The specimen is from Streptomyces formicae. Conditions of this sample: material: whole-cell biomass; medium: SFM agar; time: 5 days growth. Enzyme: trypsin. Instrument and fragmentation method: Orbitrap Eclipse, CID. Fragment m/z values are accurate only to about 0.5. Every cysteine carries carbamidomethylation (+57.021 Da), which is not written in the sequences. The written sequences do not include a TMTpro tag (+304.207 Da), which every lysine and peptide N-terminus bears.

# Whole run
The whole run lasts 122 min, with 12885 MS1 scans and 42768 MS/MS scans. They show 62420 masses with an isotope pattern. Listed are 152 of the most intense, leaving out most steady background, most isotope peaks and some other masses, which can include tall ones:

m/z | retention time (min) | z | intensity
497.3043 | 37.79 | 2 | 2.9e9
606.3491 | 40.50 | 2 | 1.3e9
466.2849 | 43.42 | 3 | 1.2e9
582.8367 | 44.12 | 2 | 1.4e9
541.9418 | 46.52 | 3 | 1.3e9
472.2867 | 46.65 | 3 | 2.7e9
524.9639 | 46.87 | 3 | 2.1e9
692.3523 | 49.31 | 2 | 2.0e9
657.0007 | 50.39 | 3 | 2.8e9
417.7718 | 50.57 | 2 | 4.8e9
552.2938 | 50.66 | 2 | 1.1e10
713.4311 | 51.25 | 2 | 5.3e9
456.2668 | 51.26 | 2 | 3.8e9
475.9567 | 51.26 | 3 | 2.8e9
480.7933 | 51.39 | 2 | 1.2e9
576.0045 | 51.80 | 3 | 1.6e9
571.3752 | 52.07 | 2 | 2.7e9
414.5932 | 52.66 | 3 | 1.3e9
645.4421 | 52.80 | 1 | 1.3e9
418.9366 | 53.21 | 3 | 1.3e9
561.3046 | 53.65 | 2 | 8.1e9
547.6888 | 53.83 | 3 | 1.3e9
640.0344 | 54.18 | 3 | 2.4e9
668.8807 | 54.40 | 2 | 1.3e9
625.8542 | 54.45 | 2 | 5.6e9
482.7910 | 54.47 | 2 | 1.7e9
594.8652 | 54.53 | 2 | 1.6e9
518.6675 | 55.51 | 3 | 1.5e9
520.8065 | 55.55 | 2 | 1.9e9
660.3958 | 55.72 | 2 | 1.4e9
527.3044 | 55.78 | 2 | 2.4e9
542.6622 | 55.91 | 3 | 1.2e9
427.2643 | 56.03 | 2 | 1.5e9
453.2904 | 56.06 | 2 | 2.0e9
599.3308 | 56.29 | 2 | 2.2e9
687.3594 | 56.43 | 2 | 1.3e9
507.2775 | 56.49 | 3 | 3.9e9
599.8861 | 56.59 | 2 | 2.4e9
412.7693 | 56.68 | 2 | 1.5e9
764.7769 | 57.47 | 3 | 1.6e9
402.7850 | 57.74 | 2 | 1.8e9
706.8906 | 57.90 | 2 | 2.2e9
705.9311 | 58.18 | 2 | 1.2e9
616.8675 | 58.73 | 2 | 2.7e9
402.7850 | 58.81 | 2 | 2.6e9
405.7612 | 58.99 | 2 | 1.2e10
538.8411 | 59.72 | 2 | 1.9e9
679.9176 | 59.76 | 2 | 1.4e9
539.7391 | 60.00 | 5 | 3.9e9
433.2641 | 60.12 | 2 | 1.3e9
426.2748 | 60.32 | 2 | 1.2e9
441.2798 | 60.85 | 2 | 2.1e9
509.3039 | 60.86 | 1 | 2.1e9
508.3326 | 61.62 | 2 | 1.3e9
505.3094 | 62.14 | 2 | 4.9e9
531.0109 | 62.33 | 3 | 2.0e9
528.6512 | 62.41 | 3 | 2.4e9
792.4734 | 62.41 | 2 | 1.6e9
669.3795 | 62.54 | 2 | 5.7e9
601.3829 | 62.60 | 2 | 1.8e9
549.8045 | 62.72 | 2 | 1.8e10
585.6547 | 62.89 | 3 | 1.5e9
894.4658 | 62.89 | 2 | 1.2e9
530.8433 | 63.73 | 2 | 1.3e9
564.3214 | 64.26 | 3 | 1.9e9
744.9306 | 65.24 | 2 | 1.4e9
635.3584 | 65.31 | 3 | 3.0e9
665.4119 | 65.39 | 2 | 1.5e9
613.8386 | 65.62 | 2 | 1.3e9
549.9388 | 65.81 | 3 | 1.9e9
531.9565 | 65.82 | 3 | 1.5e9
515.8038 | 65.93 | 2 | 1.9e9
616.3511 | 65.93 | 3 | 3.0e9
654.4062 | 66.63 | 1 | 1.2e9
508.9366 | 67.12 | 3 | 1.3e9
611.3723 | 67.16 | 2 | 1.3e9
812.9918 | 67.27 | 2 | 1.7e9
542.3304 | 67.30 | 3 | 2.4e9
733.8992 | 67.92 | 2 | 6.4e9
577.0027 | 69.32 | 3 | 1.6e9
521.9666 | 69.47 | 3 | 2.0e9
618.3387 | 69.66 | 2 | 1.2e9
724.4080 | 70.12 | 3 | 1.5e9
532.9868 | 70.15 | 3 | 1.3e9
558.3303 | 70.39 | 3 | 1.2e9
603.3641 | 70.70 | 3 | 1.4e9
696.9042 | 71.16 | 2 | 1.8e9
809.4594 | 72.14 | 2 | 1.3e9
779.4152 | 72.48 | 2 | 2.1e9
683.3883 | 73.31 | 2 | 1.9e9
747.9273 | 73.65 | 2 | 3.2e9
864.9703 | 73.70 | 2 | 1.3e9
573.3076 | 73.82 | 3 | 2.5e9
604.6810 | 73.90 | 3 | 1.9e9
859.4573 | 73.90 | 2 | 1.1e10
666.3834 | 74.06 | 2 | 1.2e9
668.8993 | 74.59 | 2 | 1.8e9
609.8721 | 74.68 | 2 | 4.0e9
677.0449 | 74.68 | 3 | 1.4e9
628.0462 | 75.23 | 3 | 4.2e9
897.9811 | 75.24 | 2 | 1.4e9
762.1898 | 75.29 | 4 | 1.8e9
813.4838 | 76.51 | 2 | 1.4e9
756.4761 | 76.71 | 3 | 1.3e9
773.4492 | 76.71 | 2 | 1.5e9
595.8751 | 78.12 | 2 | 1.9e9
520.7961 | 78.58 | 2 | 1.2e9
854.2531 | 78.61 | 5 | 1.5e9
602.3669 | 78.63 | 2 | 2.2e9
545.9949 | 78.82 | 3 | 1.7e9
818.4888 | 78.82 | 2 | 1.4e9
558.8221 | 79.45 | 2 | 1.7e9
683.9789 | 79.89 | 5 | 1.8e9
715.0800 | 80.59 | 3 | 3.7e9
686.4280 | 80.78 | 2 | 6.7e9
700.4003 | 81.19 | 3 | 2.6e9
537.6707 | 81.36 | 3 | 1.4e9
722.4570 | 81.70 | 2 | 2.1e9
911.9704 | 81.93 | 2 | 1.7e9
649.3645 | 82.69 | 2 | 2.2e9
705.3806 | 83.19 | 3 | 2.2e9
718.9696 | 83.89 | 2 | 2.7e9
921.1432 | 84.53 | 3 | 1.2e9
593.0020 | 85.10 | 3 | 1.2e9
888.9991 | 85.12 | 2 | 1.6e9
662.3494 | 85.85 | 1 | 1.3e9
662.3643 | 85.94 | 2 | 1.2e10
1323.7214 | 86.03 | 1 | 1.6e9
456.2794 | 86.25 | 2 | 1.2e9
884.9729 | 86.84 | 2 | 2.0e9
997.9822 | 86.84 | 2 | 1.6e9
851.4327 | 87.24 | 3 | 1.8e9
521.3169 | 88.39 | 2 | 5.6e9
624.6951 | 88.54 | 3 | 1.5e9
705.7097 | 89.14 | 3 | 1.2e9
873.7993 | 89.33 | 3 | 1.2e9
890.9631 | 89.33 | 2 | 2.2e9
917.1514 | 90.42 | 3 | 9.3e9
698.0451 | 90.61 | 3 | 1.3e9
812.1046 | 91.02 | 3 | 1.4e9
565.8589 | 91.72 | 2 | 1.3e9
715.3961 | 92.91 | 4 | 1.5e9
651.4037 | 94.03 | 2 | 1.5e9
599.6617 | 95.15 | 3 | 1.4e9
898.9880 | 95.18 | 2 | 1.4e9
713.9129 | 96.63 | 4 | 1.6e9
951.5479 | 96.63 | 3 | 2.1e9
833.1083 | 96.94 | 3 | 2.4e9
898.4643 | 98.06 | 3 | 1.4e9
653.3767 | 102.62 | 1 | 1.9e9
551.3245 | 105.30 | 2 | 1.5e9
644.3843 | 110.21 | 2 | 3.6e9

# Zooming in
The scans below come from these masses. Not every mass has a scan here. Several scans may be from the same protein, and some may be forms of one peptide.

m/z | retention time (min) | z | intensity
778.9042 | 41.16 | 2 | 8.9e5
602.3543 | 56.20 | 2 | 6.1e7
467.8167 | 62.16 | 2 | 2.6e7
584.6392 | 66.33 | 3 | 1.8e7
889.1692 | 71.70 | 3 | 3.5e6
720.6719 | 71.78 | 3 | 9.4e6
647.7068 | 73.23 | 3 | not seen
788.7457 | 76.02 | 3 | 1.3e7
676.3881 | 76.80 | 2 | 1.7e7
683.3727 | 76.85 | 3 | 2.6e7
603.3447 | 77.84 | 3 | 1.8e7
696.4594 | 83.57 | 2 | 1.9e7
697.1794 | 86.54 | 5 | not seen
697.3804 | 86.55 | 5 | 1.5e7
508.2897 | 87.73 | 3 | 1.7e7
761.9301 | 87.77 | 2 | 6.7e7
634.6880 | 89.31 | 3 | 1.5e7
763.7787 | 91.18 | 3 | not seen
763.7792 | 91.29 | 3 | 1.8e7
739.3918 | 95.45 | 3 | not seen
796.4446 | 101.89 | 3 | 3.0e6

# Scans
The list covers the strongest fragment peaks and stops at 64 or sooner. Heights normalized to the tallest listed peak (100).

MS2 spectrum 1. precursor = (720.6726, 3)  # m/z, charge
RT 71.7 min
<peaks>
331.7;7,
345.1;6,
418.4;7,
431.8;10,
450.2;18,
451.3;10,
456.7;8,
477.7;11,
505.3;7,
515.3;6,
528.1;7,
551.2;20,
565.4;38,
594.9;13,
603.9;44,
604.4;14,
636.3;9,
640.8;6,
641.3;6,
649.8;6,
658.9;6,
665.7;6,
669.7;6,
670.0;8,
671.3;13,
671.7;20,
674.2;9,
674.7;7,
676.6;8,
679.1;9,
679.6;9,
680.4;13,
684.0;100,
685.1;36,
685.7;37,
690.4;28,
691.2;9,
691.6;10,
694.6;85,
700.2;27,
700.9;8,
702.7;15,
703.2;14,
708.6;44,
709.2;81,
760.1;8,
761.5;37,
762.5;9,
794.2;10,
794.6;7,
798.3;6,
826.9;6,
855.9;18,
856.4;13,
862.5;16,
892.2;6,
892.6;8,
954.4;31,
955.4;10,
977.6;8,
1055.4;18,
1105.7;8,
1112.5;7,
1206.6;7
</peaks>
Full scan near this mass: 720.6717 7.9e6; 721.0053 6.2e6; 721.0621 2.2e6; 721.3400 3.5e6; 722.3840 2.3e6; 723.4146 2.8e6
Interpretation: LFPVTDQTCDQTCDR
Assignment confidence: almost certain, 99%
Protein: 5-amino-6-(5-phosphoribosylamino)uracil reductase (KY5_6256, A0A291QIG6)
Ion assignments:
450.2 → y3
551.2 → y4
794.2 → y6
954.4 → y7
477.7 → y7^2
1055.4 → y8
528.1 → y8^2
649.8 → y10^2
700.2 → y11^2
798.3 → y13^2
418.4 → b1
565.4 → b2
761.5 → b4
862.5 → b5
977.6 → b6
1105.7 → b7
1206.6 → b8
603.9 → b8^2
684.0 → b9^2
855.9 → b12^2
640.8 → y10-H2O^2
594.9 → b8-H2O^2
762.5 → b4 isotope
955.4 → y7 isotope

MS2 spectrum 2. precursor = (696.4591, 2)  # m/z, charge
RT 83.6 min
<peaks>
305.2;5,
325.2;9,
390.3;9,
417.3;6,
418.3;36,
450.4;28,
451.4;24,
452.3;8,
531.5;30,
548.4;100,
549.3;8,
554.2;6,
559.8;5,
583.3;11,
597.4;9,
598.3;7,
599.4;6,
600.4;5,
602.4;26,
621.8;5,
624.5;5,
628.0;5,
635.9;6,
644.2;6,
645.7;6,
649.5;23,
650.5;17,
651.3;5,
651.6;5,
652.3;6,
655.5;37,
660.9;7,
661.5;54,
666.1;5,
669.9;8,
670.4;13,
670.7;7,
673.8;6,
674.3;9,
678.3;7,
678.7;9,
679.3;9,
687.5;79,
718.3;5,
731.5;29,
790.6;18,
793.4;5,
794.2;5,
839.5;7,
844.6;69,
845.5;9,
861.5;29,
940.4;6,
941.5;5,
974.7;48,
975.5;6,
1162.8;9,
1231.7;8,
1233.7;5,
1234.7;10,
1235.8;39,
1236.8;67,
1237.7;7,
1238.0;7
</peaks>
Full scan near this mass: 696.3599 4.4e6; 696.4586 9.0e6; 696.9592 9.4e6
Interpretation: ILAELPK
Assignment confidence: almost certain, 99%
Protein: Long-chain-fatty-acid--CoA ligase (KY5_1551c, A0A291Q4E0)
Ion assignments:
451.4 → y1
548.4 → y2
661.5 → y3
790.6 → y4
861.5 → y5
974.7 → y6
418.3 → b1
531.5 → b2
602.4 → b3
731.5 → b4
844.6 → b5
390.3 → a1
687.5 → p-H2O^2
452.3 → y1 isotope
549.3 → y2 isotope
845.5 → b5 isotope
975.5 → y6 isotope

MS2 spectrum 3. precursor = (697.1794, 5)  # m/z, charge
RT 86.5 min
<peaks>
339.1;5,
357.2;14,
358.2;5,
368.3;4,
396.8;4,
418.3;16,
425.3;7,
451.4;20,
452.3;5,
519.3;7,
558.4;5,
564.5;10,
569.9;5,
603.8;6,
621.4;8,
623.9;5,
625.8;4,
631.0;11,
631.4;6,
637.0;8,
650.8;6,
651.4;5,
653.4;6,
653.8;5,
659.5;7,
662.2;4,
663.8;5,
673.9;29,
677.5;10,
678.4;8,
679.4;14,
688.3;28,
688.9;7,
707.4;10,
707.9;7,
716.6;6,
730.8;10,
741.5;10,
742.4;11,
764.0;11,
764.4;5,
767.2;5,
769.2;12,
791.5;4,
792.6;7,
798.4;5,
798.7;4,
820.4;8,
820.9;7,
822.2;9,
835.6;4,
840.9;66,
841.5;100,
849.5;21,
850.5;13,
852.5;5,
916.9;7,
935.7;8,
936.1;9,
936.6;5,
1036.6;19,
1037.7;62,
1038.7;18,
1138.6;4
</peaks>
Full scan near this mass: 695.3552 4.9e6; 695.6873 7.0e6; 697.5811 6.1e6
Interpretation: IPYGGGIGAVEHHSESPETLFAHVAGLK
Assignment confidence: highly likely, 95%
Protein: Pyruvate dehydrogenase E1 component beta subunit (KY5_4134, A0A291QC07)
Ion assignments:
451.4 → y1
564.5 → y2
621.4 → y3
791.5 → y5
935.7 → y25^3
418.3 → b1
792.6 → b5
849.5 → b6
840.9 → b14^2 or y21^3
452.3 → y1 isotope
850.5 → b6 isotope

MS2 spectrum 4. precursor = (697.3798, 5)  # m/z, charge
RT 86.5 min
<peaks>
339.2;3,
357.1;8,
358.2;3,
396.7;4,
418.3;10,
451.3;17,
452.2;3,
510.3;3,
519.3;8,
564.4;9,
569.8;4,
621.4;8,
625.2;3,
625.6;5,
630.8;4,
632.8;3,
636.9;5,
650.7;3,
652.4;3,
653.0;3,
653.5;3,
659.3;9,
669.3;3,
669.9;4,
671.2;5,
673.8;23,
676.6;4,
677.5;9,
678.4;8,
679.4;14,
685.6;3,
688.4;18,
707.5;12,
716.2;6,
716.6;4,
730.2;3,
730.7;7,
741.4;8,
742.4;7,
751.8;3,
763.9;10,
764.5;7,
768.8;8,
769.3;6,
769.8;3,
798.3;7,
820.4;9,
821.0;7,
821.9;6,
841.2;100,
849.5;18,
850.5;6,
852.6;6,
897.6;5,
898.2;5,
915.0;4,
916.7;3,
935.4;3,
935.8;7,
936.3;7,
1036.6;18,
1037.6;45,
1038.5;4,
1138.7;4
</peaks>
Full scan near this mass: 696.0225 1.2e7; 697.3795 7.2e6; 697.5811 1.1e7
Interpretation: IPYGGGIGAVEHHSESPETLFAHVAGLK as its M+1 isotope
Assignment confidence: almost certain, 99%
Protein: Pyruvate dehydrogenase E1 component beta subunit (KY5_4134, A0A291QC07)
Ion assignments:
451.3 → y1
564.4 → y2
621.4 → y3
418.3 → b1
849.5 → b6
707.5 → a4
452.2 → y1 isotope
850.5 → b6 isotope

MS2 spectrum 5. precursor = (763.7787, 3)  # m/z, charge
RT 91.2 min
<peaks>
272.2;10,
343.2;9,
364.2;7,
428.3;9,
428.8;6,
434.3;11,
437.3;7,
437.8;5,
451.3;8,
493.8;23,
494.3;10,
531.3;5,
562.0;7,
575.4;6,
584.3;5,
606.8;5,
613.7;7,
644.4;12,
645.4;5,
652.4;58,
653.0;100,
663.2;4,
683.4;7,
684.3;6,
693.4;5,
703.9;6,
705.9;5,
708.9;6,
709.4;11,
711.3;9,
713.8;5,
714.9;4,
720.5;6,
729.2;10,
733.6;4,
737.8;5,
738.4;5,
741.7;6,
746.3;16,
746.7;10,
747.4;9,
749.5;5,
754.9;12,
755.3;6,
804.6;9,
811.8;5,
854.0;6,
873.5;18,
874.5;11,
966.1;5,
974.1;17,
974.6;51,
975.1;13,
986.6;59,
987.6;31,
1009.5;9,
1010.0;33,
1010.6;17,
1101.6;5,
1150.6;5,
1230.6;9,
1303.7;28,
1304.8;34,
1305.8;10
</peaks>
Interpretation: EPLTQLPGPQQIVQLAPR
Assignment confidence: almost certain, 99%
Protein: Forsythia cell detaching factor protein (KY5_6874c, A0A291QJY9)
Ion assignments:
272.2 → y2
343.2 → y3
584.3 → y5
575.4 → y10^2
1303.7 → y12
652.4 → y12^2
709.4 → y13^2
434.3 → b1
531.3 → b2
644.4 → b3
873.5 → b5
986.6 → b6
493.8 → b6^2
974.1 → b15^2
1010.0 → b16^2
738.4 → b11-H2O^2
645.4 → b3 isotope
874.5 → b5 isotope
987.6 → b6 isotope

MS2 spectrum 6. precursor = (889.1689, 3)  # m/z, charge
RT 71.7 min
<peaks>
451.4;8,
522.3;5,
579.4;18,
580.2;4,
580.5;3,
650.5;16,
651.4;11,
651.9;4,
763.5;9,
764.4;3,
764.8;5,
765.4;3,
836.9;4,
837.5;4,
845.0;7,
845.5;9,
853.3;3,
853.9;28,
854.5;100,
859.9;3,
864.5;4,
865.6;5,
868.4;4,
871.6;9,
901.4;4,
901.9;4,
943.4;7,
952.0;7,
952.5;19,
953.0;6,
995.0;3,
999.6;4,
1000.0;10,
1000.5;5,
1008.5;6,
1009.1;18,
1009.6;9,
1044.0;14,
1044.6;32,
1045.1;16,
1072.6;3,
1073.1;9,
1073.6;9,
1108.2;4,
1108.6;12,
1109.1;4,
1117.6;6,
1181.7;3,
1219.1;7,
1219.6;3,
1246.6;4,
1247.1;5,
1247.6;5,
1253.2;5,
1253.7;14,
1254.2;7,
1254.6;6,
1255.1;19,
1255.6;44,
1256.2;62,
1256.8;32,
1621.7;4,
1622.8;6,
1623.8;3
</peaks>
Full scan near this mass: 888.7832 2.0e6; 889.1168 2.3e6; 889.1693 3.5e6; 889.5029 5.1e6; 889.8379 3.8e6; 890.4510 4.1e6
Interpretation: QSGTVRPAAEGGLCLTLAGAK
Assignment confidence: almost certain, 99%
Protein: Ricin B lectin domain-containing protein (KY5_5169, A0A291QF93)
Ion assignments:
451.4 → y1
522.3 → y2
579.4 → y3
650.5 → y4
763.5 → y5
864.5 → y6
1045.1 → y18^2
845.0 → b14^2
952.5 → b16^2
1008.5 → b17^2
1044.6 → b18^2
1072.6 → b19^2
1000.0 → b17-NH3^2 or b17-H2O^2
1073.6 → y19^2 or a8
764.4 → y5 isotope

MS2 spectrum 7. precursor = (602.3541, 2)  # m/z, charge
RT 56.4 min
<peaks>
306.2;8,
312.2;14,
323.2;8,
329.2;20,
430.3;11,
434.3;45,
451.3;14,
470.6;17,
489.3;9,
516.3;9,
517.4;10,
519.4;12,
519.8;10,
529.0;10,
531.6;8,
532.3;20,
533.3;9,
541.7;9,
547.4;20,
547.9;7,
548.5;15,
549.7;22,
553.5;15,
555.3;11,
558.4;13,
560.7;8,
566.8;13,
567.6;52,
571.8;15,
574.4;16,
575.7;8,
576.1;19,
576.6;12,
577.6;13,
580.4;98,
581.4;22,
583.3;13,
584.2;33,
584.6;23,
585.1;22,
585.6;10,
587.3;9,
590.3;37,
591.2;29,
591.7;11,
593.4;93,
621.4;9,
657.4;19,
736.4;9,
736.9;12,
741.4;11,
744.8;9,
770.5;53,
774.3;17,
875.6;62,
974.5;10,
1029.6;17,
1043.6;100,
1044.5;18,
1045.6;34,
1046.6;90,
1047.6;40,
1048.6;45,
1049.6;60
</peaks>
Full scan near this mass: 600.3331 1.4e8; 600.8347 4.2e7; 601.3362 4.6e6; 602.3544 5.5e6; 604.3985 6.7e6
Interpretation: ELGGITPGR
Assignment confidence: almost certain, 98%
Protein: long-chain-fatty-acyl-CoA reductase (KY5_8106c, A0A291QNK7)
Ion assignments:
329.2 → y3
430.3 → y4
657.4 → y7
770.5 → y8
434.3 → b1
547.4 → b2
875.6 → b6
1029.6 → b8
312.2 → y3-NH3
583.3 → y6-NH3
519.4 → a2
593.4 → p-H2O^2

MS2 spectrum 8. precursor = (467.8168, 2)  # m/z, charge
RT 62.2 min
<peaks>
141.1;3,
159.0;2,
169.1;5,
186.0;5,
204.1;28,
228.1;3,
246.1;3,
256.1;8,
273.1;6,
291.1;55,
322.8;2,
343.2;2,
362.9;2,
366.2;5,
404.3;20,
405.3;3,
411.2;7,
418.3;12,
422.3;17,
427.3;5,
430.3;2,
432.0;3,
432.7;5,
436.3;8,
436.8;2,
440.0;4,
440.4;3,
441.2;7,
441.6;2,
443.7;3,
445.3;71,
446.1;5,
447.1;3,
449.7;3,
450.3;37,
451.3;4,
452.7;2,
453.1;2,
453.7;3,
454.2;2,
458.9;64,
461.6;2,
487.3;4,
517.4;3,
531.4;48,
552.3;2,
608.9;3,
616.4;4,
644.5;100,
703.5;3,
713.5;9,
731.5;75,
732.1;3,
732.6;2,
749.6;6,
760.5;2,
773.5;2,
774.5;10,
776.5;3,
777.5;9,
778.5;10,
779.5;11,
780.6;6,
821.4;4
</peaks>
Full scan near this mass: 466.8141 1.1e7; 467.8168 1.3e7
Interpretation: no confident match

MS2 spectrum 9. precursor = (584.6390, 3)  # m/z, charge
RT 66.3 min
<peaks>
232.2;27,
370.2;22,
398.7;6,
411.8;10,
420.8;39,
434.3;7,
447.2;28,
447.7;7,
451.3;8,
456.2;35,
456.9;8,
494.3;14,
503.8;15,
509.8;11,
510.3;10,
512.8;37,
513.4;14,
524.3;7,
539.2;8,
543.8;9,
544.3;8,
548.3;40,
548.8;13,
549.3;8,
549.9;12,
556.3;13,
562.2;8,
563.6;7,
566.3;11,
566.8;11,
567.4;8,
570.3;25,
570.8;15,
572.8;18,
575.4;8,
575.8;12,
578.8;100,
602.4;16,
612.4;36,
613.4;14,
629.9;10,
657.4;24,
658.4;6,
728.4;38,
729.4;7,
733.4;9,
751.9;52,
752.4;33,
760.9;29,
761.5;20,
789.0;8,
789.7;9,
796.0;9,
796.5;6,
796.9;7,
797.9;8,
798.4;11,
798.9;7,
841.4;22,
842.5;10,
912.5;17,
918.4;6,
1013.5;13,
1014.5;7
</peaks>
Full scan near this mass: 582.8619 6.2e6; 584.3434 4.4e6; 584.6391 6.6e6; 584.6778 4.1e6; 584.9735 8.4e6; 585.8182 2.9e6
Interpretation: APEHTALAYFDGR
Assignment confidence: almost certain, 99%
Protein: Long-chain-fatty-acid--CoA ligase (KY5_1551c, A0A291Q4E0)
Ion assignments:
232.2 → y2
494.3 → y4
657.4 → y5
728.4 → y6
841.4 → y7
912.5 → y8
456.9 → y8^2
1013.5 → y9
575.8 → y10^2
602.4 → b3
370.2 → b4^2
420.8 → b5^2
456.2 → b6^2
512.8 → b7^2
548.3 → b8^2
629.9 → b9^2
760.9 → b11^2
789.7 → b12^2
566.8 → y10-H2O^2
447.2 → b6-H2O^2
503.8 → b7-H2O^2
751.9 → b11-H2O^2
578.8 → p-H2O^3
658.4 → y5 isotope
729.4 → y6 isotope
842.5 → y7 isotope
1014.5 → y9 isotope

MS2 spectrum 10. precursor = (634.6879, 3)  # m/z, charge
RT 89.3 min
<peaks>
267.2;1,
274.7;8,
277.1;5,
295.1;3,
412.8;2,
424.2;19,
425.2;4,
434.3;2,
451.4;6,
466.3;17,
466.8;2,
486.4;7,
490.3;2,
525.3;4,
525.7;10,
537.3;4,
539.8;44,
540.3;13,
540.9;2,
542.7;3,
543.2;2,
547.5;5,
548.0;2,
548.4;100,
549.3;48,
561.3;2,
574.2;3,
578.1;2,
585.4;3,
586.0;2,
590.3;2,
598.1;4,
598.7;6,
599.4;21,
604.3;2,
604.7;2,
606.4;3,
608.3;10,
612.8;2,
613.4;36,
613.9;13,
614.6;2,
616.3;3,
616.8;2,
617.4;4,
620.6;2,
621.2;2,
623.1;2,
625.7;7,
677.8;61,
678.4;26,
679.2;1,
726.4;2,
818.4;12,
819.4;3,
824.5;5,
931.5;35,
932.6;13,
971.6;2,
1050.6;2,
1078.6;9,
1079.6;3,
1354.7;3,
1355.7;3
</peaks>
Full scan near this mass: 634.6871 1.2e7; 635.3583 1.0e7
Interpretation: SDDPVIFFEPK
Assignment confidence: almost certain, 99%
Protein: Pyruvate dehydrogenase E1 component beta subunit (KY5_4134, A0A291QC07)
Ion assignments:
451.4 → y1
548.4 → y2
274.7 → y2^2
824.5 → y4
412.8 → y4^2
971.6 → y5
486.4 → y5^2
818.4 → b5
931.5 → b6
466.3 → b6^2
1078.6 → b7
539.8 → b7^2
613.4 → b8^2
1354.7 → b9
677.8 → b9^2
726.4 → b10^2
434.3 → y1-NH3
549.3 → y2 isotope
819.4 → b5 isotope
932.6 → b6 isotope
1079.6 → b7 isotope
1355.7 → b9 isotope

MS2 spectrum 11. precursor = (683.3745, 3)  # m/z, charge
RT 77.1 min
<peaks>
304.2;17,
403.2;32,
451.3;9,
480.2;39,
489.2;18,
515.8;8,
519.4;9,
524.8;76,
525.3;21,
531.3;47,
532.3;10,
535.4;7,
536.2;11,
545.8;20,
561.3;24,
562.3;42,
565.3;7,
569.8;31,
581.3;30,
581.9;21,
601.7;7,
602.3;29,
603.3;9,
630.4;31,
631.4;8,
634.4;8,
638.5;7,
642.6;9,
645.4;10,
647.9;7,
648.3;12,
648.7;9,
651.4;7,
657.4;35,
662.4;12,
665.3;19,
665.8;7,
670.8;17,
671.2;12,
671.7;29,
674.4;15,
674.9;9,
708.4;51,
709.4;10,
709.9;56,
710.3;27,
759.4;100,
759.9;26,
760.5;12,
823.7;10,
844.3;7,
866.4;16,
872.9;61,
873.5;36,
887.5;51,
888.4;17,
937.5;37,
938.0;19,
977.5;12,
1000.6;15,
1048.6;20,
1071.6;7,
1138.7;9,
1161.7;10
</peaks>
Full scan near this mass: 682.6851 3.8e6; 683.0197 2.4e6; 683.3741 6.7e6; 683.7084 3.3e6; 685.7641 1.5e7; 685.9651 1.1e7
Interpretation: QAGFPTAALQEVQVER
Assignment confidence: almost certain, 99%
Protein: Forsythia cell detaching factor protein (KY5_6874c, A0A291QJY9)
Ion assignments:
304.2 → y2
403.2 → y3
531.3 → y4
630.4 → y5
759.4 → y6
887.5 → y7
1000.6 → y8
1071.6 → y9
536.2 → y9^2
670.8 → y12^2
561.3 → b3
708.4 → b4
977.5 → b7
1048.6 → b8
524.8 → b8^2
1161.7 → b9
581.3 → b9^2
645.4 → b10^2
709.9 → b11^2
823.7 → b13^2
872.9 → b14^2
937.5 → b15^2
515.8 → b8-H2O^2
532.3 → y4 isotope
631.4 → y5 isotope
709.4 → b4 isotope
888.4 → y7 isotope

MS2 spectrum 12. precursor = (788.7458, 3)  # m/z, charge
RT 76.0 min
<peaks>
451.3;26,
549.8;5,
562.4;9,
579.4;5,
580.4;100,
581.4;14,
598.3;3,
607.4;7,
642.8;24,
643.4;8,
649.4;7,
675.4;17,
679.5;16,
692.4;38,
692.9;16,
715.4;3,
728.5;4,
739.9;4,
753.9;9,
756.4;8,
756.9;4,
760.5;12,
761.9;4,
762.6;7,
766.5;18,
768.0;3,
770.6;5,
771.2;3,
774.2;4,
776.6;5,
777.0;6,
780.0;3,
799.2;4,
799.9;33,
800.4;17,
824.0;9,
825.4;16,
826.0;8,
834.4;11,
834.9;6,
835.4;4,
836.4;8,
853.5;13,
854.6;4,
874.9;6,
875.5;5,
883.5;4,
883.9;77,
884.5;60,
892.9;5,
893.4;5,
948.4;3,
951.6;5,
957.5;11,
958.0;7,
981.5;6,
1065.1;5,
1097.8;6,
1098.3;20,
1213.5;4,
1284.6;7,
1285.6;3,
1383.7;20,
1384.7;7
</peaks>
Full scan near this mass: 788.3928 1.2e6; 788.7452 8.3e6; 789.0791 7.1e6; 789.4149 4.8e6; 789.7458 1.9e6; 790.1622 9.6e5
Interpretation: SM[Oxidation]SPIDFDAVQSSVEK
Assignment confidence: almost certain, 99%
Protein: Pyruvate dehydrogenase E1 component beta subunit (KY5_4134, A0A291QC07)
Ion assignments:
451.3 → y1
580.4 → y2
679.5 → y3
766.5 → y4
853.5 → y5
981.5 → y6
836.4 → b5
951.6 → b6
1213.5 → b8
607.4 → b8^2
1284.6 → b9
642.8 → b9^2
1383.7 → b10
692.4 → b10^2
799.9 → b12^2
957.5 → b15^2
562.4 → y2-H2O
834.4 → b13-H2O^2
883.9 → b14-H2O^2
948.4 → b15-H2O^2
581.4 → y2 isotope
854.6 → y5 isotope
1285.6 → b9 isotope
1384.7 → b10 isotope

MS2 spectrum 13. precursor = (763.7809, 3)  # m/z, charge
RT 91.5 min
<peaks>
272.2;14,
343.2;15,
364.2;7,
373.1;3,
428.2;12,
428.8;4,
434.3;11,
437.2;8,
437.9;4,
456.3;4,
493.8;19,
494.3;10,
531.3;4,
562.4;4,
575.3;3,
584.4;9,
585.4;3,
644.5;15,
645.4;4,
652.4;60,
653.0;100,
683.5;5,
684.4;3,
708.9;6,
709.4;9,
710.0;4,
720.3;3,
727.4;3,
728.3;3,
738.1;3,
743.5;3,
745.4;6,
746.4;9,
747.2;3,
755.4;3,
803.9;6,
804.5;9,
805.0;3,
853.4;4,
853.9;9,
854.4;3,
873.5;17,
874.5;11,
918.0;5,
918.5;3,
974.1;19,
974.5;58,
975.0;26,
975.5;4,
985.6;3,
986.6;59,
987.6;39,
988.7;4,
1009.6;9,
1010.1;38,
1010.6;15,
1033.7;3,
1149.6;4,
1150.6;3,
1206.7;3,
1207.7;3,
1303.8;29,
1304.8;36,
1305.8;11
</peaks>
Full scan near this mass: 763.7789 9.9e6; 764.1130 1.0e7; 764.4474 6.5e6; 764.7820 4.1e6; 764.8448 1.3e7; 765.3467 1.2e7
The same precursor as scan 5 and at about the same time. Shared peaks include that scan's b16^2, y2, y3, y5, y10^2, y12, y12^2 and y13^2.
Interpretation: EPLTQLPGPQQIVQLAPR
Assignment confidence: almost certain, 99%
Protein: Forsythia cell detaching factor protein (KY5_6874c, A0A291QJY9)
Ion assignments:
272.2 → y2
343.2 → y3
456.3 → y4
584.4 → y5
683.5 → y6
1149.6 → y10
575.3 → y10^2
1206.7 → y11
1303.8 → y12
652.4 → y12^2
709.4 → y13^2
434.3 → b1
531.3 → b2
644.5 → b3
745.4 → b4
873.5 → b5
986.6 → b6
493.8 → b6^2
803.9 → b12^2
853.9 → b13^2
974.5 → b15^2
1010.1 → b16^2
727.4 → b4-H2O
585.4 → y5 isotope
645.4 → b3 isotope
684.4 → y6 isotope
874.5 → b5 isotope
987.6 → b6 isotope
1150.6 → y10 isotope

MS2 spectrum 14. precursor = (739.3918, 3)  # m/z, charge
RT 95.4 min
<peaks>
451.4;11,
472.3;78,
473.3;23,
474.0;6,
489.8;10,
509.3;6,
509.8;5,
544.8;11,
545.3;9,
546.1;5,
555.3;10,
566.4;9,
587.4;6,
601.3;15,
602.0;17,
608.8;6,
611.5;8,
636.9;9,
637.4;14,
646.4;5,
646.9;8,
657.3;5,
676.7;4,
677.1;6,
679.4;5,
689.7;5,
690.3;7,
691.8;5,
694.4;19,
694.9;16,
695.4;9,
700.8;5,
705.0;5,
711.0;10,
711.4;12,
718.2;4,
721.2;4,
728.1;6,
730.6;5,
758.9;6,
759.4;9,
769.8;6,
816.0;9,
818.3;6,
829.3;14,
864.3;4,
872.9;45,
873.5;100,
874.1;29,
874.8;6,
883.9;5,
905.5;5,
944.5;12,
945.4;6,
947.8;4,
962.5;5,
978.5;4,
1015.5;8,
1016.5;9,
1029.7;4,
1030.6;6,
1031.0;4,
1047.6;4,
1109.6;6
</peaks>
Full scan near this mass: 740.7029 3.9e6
Interpretation: RDWLAAALADELDPAER
Assignment confidence: almost certain, 99%
Protein: Transcriptional regulator, MarR family (KY5_0342c, A0A291Q0U7)
Ion assignments:
472.3 → y4
587.4 → y5
829.3 → y7
944.5 → y8
1015.5 → y9
728.1 → y14^2
544.8 → b7^2
601.3 → b8^2
636.9 → b9^2
694.4 → b10^2
758.9 → b11^2
872.9 → b13^2
473.3 → y4 isotope
945.4 → y8 isotope

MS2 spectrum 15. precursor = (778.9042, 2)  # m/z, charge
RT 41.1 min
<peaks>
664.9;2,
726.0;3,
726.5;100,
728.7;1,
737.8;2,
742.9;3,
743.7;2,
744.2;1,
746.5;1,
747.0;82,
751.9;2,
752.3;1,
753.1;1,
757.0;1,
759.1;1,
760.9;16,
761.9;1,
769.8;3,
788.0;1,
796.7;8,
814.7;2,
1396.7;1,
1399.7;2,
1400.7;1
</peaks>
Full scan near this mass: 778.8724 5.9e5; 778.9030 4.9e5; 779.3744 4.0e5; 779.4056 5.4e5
Interpretation: SLSGM[Oxidation]AATSGAAGR
Assignment confidence: about even, 60%
Protein: tRNA(Ile)-lysidine synthase (tilS, A0A291QD92), if the peptide is right
Ion assignments:
796.7 → b5
769.8 → p-H2O^2

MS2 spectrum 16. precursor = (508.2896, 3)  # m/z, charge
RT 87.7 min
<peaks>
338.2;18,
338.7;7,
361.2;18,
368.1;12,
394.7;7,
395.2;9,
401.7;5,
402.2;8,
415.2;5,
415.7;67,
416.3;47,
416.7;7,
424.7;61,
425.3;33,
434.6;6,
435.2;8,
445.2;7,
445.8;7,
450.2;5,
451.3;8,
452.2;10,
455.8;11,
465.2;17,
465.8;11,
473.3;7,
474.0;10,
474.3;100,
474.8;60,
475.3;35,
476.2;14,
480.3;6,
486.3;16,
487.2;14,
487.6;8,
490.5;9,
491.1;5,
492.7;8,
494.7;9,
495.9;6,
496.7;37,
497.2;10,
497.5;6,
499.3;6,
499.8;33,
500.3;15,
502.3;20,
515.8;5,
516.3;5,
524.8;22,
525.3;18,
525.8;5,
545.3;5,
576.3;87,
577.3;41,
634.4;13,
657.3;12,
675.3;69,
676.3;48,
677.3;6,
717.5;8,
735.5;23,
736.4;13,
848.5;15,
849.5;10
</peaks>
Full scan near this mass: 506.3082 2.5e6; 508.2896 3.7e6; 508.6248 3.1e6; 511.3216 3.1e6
Interpretation: SLETLVTNWR
Assignment confidence: almost certain, 99%
Protein: Isomerase (KY5_7846c, A0A291QMZ6)
Ion assignments:
361.2 → y2
576.3 → y4
675.3 → y5
338.2 → y5^2
395.2 → y6^2
445.2 → y7^2
634.4 → b3
735.5 → b4
848.5 → b5
424.7 → b5^2
474.3 → b6^2
524.8 → b7^2
717.5 → b4-H2O
415.7 → b5-H2O^2
465.2 → b6-H2O^2
515.8 → b7-H2O^2
502.3 → p-H2O^3
577.3 → y4 isotope
736.4 → b4 isotope
849.5 → b5 isotope

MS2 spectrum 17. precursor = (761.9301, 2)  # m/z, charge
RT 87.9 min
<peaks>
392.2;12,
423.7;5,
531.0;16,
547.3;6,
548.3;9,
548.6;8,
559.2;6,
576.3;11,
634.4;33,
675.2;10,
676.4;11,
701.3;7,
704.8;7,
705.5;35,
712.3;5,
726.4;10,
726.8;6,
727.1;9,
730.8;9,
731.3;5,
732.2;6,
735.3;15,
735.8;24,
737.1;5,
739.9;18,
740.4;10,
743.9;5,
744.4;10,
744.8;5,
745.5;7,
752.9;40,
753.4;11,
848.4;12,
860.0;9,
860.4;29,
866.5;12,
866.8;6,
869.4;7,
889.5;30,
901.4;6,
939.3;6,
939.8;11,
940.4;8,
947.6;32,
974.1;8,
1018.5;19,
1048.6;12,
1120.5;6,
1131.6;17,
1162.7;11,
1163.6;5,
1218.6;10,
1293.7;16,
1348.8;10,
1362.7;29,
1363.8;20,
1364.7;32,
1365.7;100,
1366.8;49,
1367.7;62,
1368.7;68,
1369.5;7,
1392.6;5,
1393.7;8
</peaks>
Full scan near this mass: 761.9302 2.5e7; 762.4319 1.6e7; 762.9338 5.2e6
The same neutral mass as scan 16, in a different charge state and at about the same time. The peaks in common include that scan's b3, b4, b5 and y4.
Interpretation: SLETLVTNWR
Assignment confidence: almost certain, 99%
Protein: Isomerase (KY5_7846c, A0A291QMZ6)
Ion assignments:
576.3 → y4
889.5 → y7
1018.5 → y8
1131.6 → y9
392.2 → b1
634.4 → b3
735.3 → b4
848.4 → b5
947.6 → b6
1048.6 → b7
1162.7 → b8
1348.8 → b9
559.2 → y4-NH3
752.9 → p-H2O^2
1163.6 → b8 isotope

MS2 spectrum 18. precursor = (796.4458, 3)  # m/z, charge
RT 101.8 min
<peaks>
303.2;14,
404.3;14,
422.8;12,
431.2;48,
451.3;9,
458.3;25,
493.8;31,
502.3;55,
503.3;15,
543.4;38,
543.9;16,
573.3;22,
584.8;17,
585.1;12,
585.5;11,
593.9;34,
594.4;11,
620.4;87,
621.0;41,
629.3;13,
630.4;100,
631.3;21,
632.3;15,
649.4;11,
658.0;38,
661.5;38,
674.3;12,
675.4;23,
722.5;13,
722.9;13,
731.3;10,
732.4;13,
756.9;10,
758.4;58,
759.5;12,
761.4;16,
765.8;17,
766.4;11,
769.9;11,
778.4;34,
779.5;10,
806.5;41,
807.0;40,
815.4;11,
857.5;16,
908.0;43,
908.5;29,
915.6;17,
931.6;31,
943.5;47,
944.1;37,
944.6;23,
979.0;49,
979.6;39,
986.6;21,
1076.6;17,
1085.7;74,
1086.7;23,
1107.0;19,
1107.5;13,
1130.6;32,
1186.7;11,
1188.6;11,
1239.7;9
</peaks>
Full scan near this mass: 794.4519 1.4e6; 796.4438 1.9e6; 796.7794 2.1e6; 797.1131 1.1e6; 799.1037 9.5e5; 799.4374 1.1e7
Interpretation: LLAELAAVTAGESVQGAAQQR
Assignment confidence: almost certain, 99%
Protein: Forsythia cell detaching factor protein (KY5_6874c, A0A291QJY9)
Ion assignments:
303.2 → y2
431.2 → y3
502.3 → y4
573.3 → y5
630.4 → y6
758.4 → y7
857.5 → y8
1130.6 → y11
915.6 → b6
986.6 → b7
1085.7 → b8
1186.7 → b9
658.0 → b11^2
722.5 → b12^2
815.4 → b14^2
908.0 → b16^2
943.5 → b17^2
979.0 → b18^2
1107.0 → b20^2
620.4 → b10-H2O^2
806.5 → b14-H2O^2
503.3 → y4 isotope
631.3 → y6 isotope
759.5 → y7 isotope
1086.7 → b8 isotope

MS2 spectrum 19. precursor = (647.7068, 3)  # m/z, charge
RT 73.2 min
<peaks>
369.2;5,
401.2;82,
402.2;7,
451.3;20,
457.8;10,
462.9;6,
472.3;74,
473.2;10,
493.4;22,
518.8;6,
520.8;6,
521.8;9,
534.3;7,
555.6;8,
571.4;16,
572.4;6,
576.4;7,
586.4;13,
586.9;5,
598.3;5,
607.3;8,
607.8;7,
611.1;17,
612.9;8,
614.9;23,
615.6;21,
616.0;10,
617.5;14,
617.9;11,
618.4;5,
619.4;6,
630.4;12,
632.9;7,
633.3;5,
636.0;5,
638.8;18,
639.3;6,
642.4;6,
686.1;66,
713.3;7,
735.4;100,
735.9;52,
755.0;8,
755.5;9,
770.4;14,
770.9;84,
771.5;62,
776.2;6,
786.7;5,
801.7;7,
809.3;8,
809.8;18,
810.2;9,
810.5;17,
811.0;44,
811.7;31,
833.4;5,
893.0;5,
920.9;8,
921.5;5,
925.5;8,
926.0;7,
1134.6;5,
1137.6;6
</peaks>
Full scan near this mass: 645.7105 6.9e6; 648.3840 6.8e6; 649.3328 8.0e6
Interpretation: AGAVVVIAGEGAAVAPER
Assignment confidence: highly likely, 90%
Protein: 5-amino-6-(5-phosphoribosylamino)uracil reductase (KY5_6256, A0A291QIG6)
Ion assignments:
401.2 → y3
472.3 → y4
571.4 → y5
642.4 → y6
713.3 → y7
770.4 → y8
755.0 → y16^2
801.7 → b6
493.4 → b8^2
521.8 → b9^2
586.4 → b10^2
614.9 → b11^2
686.1 → b13^2
735.4 → b14^2
770.9 → b15^2
810.5 → b16-H2O^2
402.2 → y3 isotope
473.2 → y4 isotope
572.4 → y5 isotope

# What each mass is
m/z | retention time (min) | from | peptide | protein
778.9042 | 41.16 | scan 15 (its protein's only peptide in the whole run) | SLSGM[Oxidation]AATSGAAGR (uncertain) | tilS, if the peptide is right (rests on one peptide)
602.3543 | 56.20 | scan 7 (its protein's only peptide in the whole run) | ELGGITPGR | long-chain-fatty-acyl-CoA reductase (A0A291QNK7) (rests on one peptide)
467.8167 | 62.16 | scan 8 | no label | -
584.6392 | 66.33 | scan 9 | APEHTALAYFDGR | Long-chain-fatty-acid--CoA ligase (A0A291Q4E0)
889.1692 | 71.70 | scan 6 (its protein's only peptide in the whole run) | QSGTVRPAAEGGLCLTLAGAK | Ricin B lectin domain-containing protein (A0A291QF93) (rests on one peptide)
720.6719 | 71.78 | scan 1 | LFPVTDQTCDQTCDR | 5-amino-6-(5-phosphoribosylamino)uracil reductase (A0A291QIG6)
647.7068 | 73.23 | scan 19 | AGAVVVIAGEGAAVAPER | 5-amino-6-(5-phosphoribosylamino)uracil reductase (A0A291QIG6)
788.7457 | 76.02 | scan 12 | SM[Oxidation]SPIDFDAVQSSVEK | Pyruvate dehydrogenase E1 component beta subunit (A0A291QC07)
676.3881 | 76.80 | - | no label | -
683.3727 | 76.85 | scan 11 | QAGFPTAALQEVQVER | Forsythia cell detaching factor protein (A0A291QJY9)
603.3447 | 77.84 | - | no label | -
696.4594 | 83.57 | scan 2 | ILAELPK | Long-chain-fatty-acid--CoA ligase (A0A291Q4E0)
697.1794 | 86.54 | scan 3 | IPYGGGIGAVEHHSESPETLFAHVAGLK | Pyruvate dehydrogenase E1 component beta subunit (A0A291QC07)
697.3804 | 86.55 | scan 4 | IPYGGGIGAVEHHSESPETLFAHVAGLK as its M+1 isotope | Pyruvate dehydrogenase E1 component beta subunit (A0A291QC07)
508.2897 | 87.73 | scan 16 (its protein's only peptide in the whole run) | SLETLVTNWR | Isomerase (A0A291QMZ6) (rests on one peptide)
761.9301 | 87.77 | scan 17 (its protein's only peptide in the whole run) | SLETLVTNWR | Isomerase (A0A291QMZ6) (rests on one peptide)
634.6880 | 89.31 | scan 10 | SDDPVIFFEPK | Pyruvate dehydrogenase E1 component beta subunit (A0A291QC07)
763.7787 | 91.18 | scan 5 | EPLTQLPGPQQIVQLAPR | Forsythia cell detaching factor protein (A0A291QJY9)
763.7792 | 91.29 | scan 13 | EPLTQLPGPQQIVQLAPR | Forsythia cell detaching factor protein (A0A291QJY9)
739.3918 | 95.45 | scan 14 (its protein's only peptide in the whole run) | RDWLAAALADELDPAER | Transcriptional regulator, MarR family (A0A291Q0U7) (rests on one peptide)
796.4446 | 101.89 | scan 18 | LLAELAAVTAGESVQGAAQQR | Forsythia cell detaching factor protein (A0A291QJY9)

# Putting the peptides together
- Scans 1 and 19: 2 peptides of 5-amino-6-(5-phosphoribosylamino)uracil reductase (KY5_6256, A0A291QIG6). These scans cover residues 4-18 and 186-203 of its 284 residues.
- Scans 2 and 9: 2 peptides of Long-chain-fatty-acid--CoA ligase (KY5_1551c, A0A291Q4E0). These scans cover residues 42-54 and 532-538 of its 557 residues.
- Scans 3, 4, 10 and 12: 3 peptides of Pyruvate dehydrogenase E1 component beta subunit (KY5_4134, A0A291QC07). These scans cover residues 119-146, 166-176 and 239-254 of its 326 residues.
- Scans 5, 11, 13 and 18: 3 peptides of Forsythia cell detaching factor protein (KY5_6874c, A0A291QJY9). These scans cover residues 260-277, 289-304 and 472-492 of its 543 residues.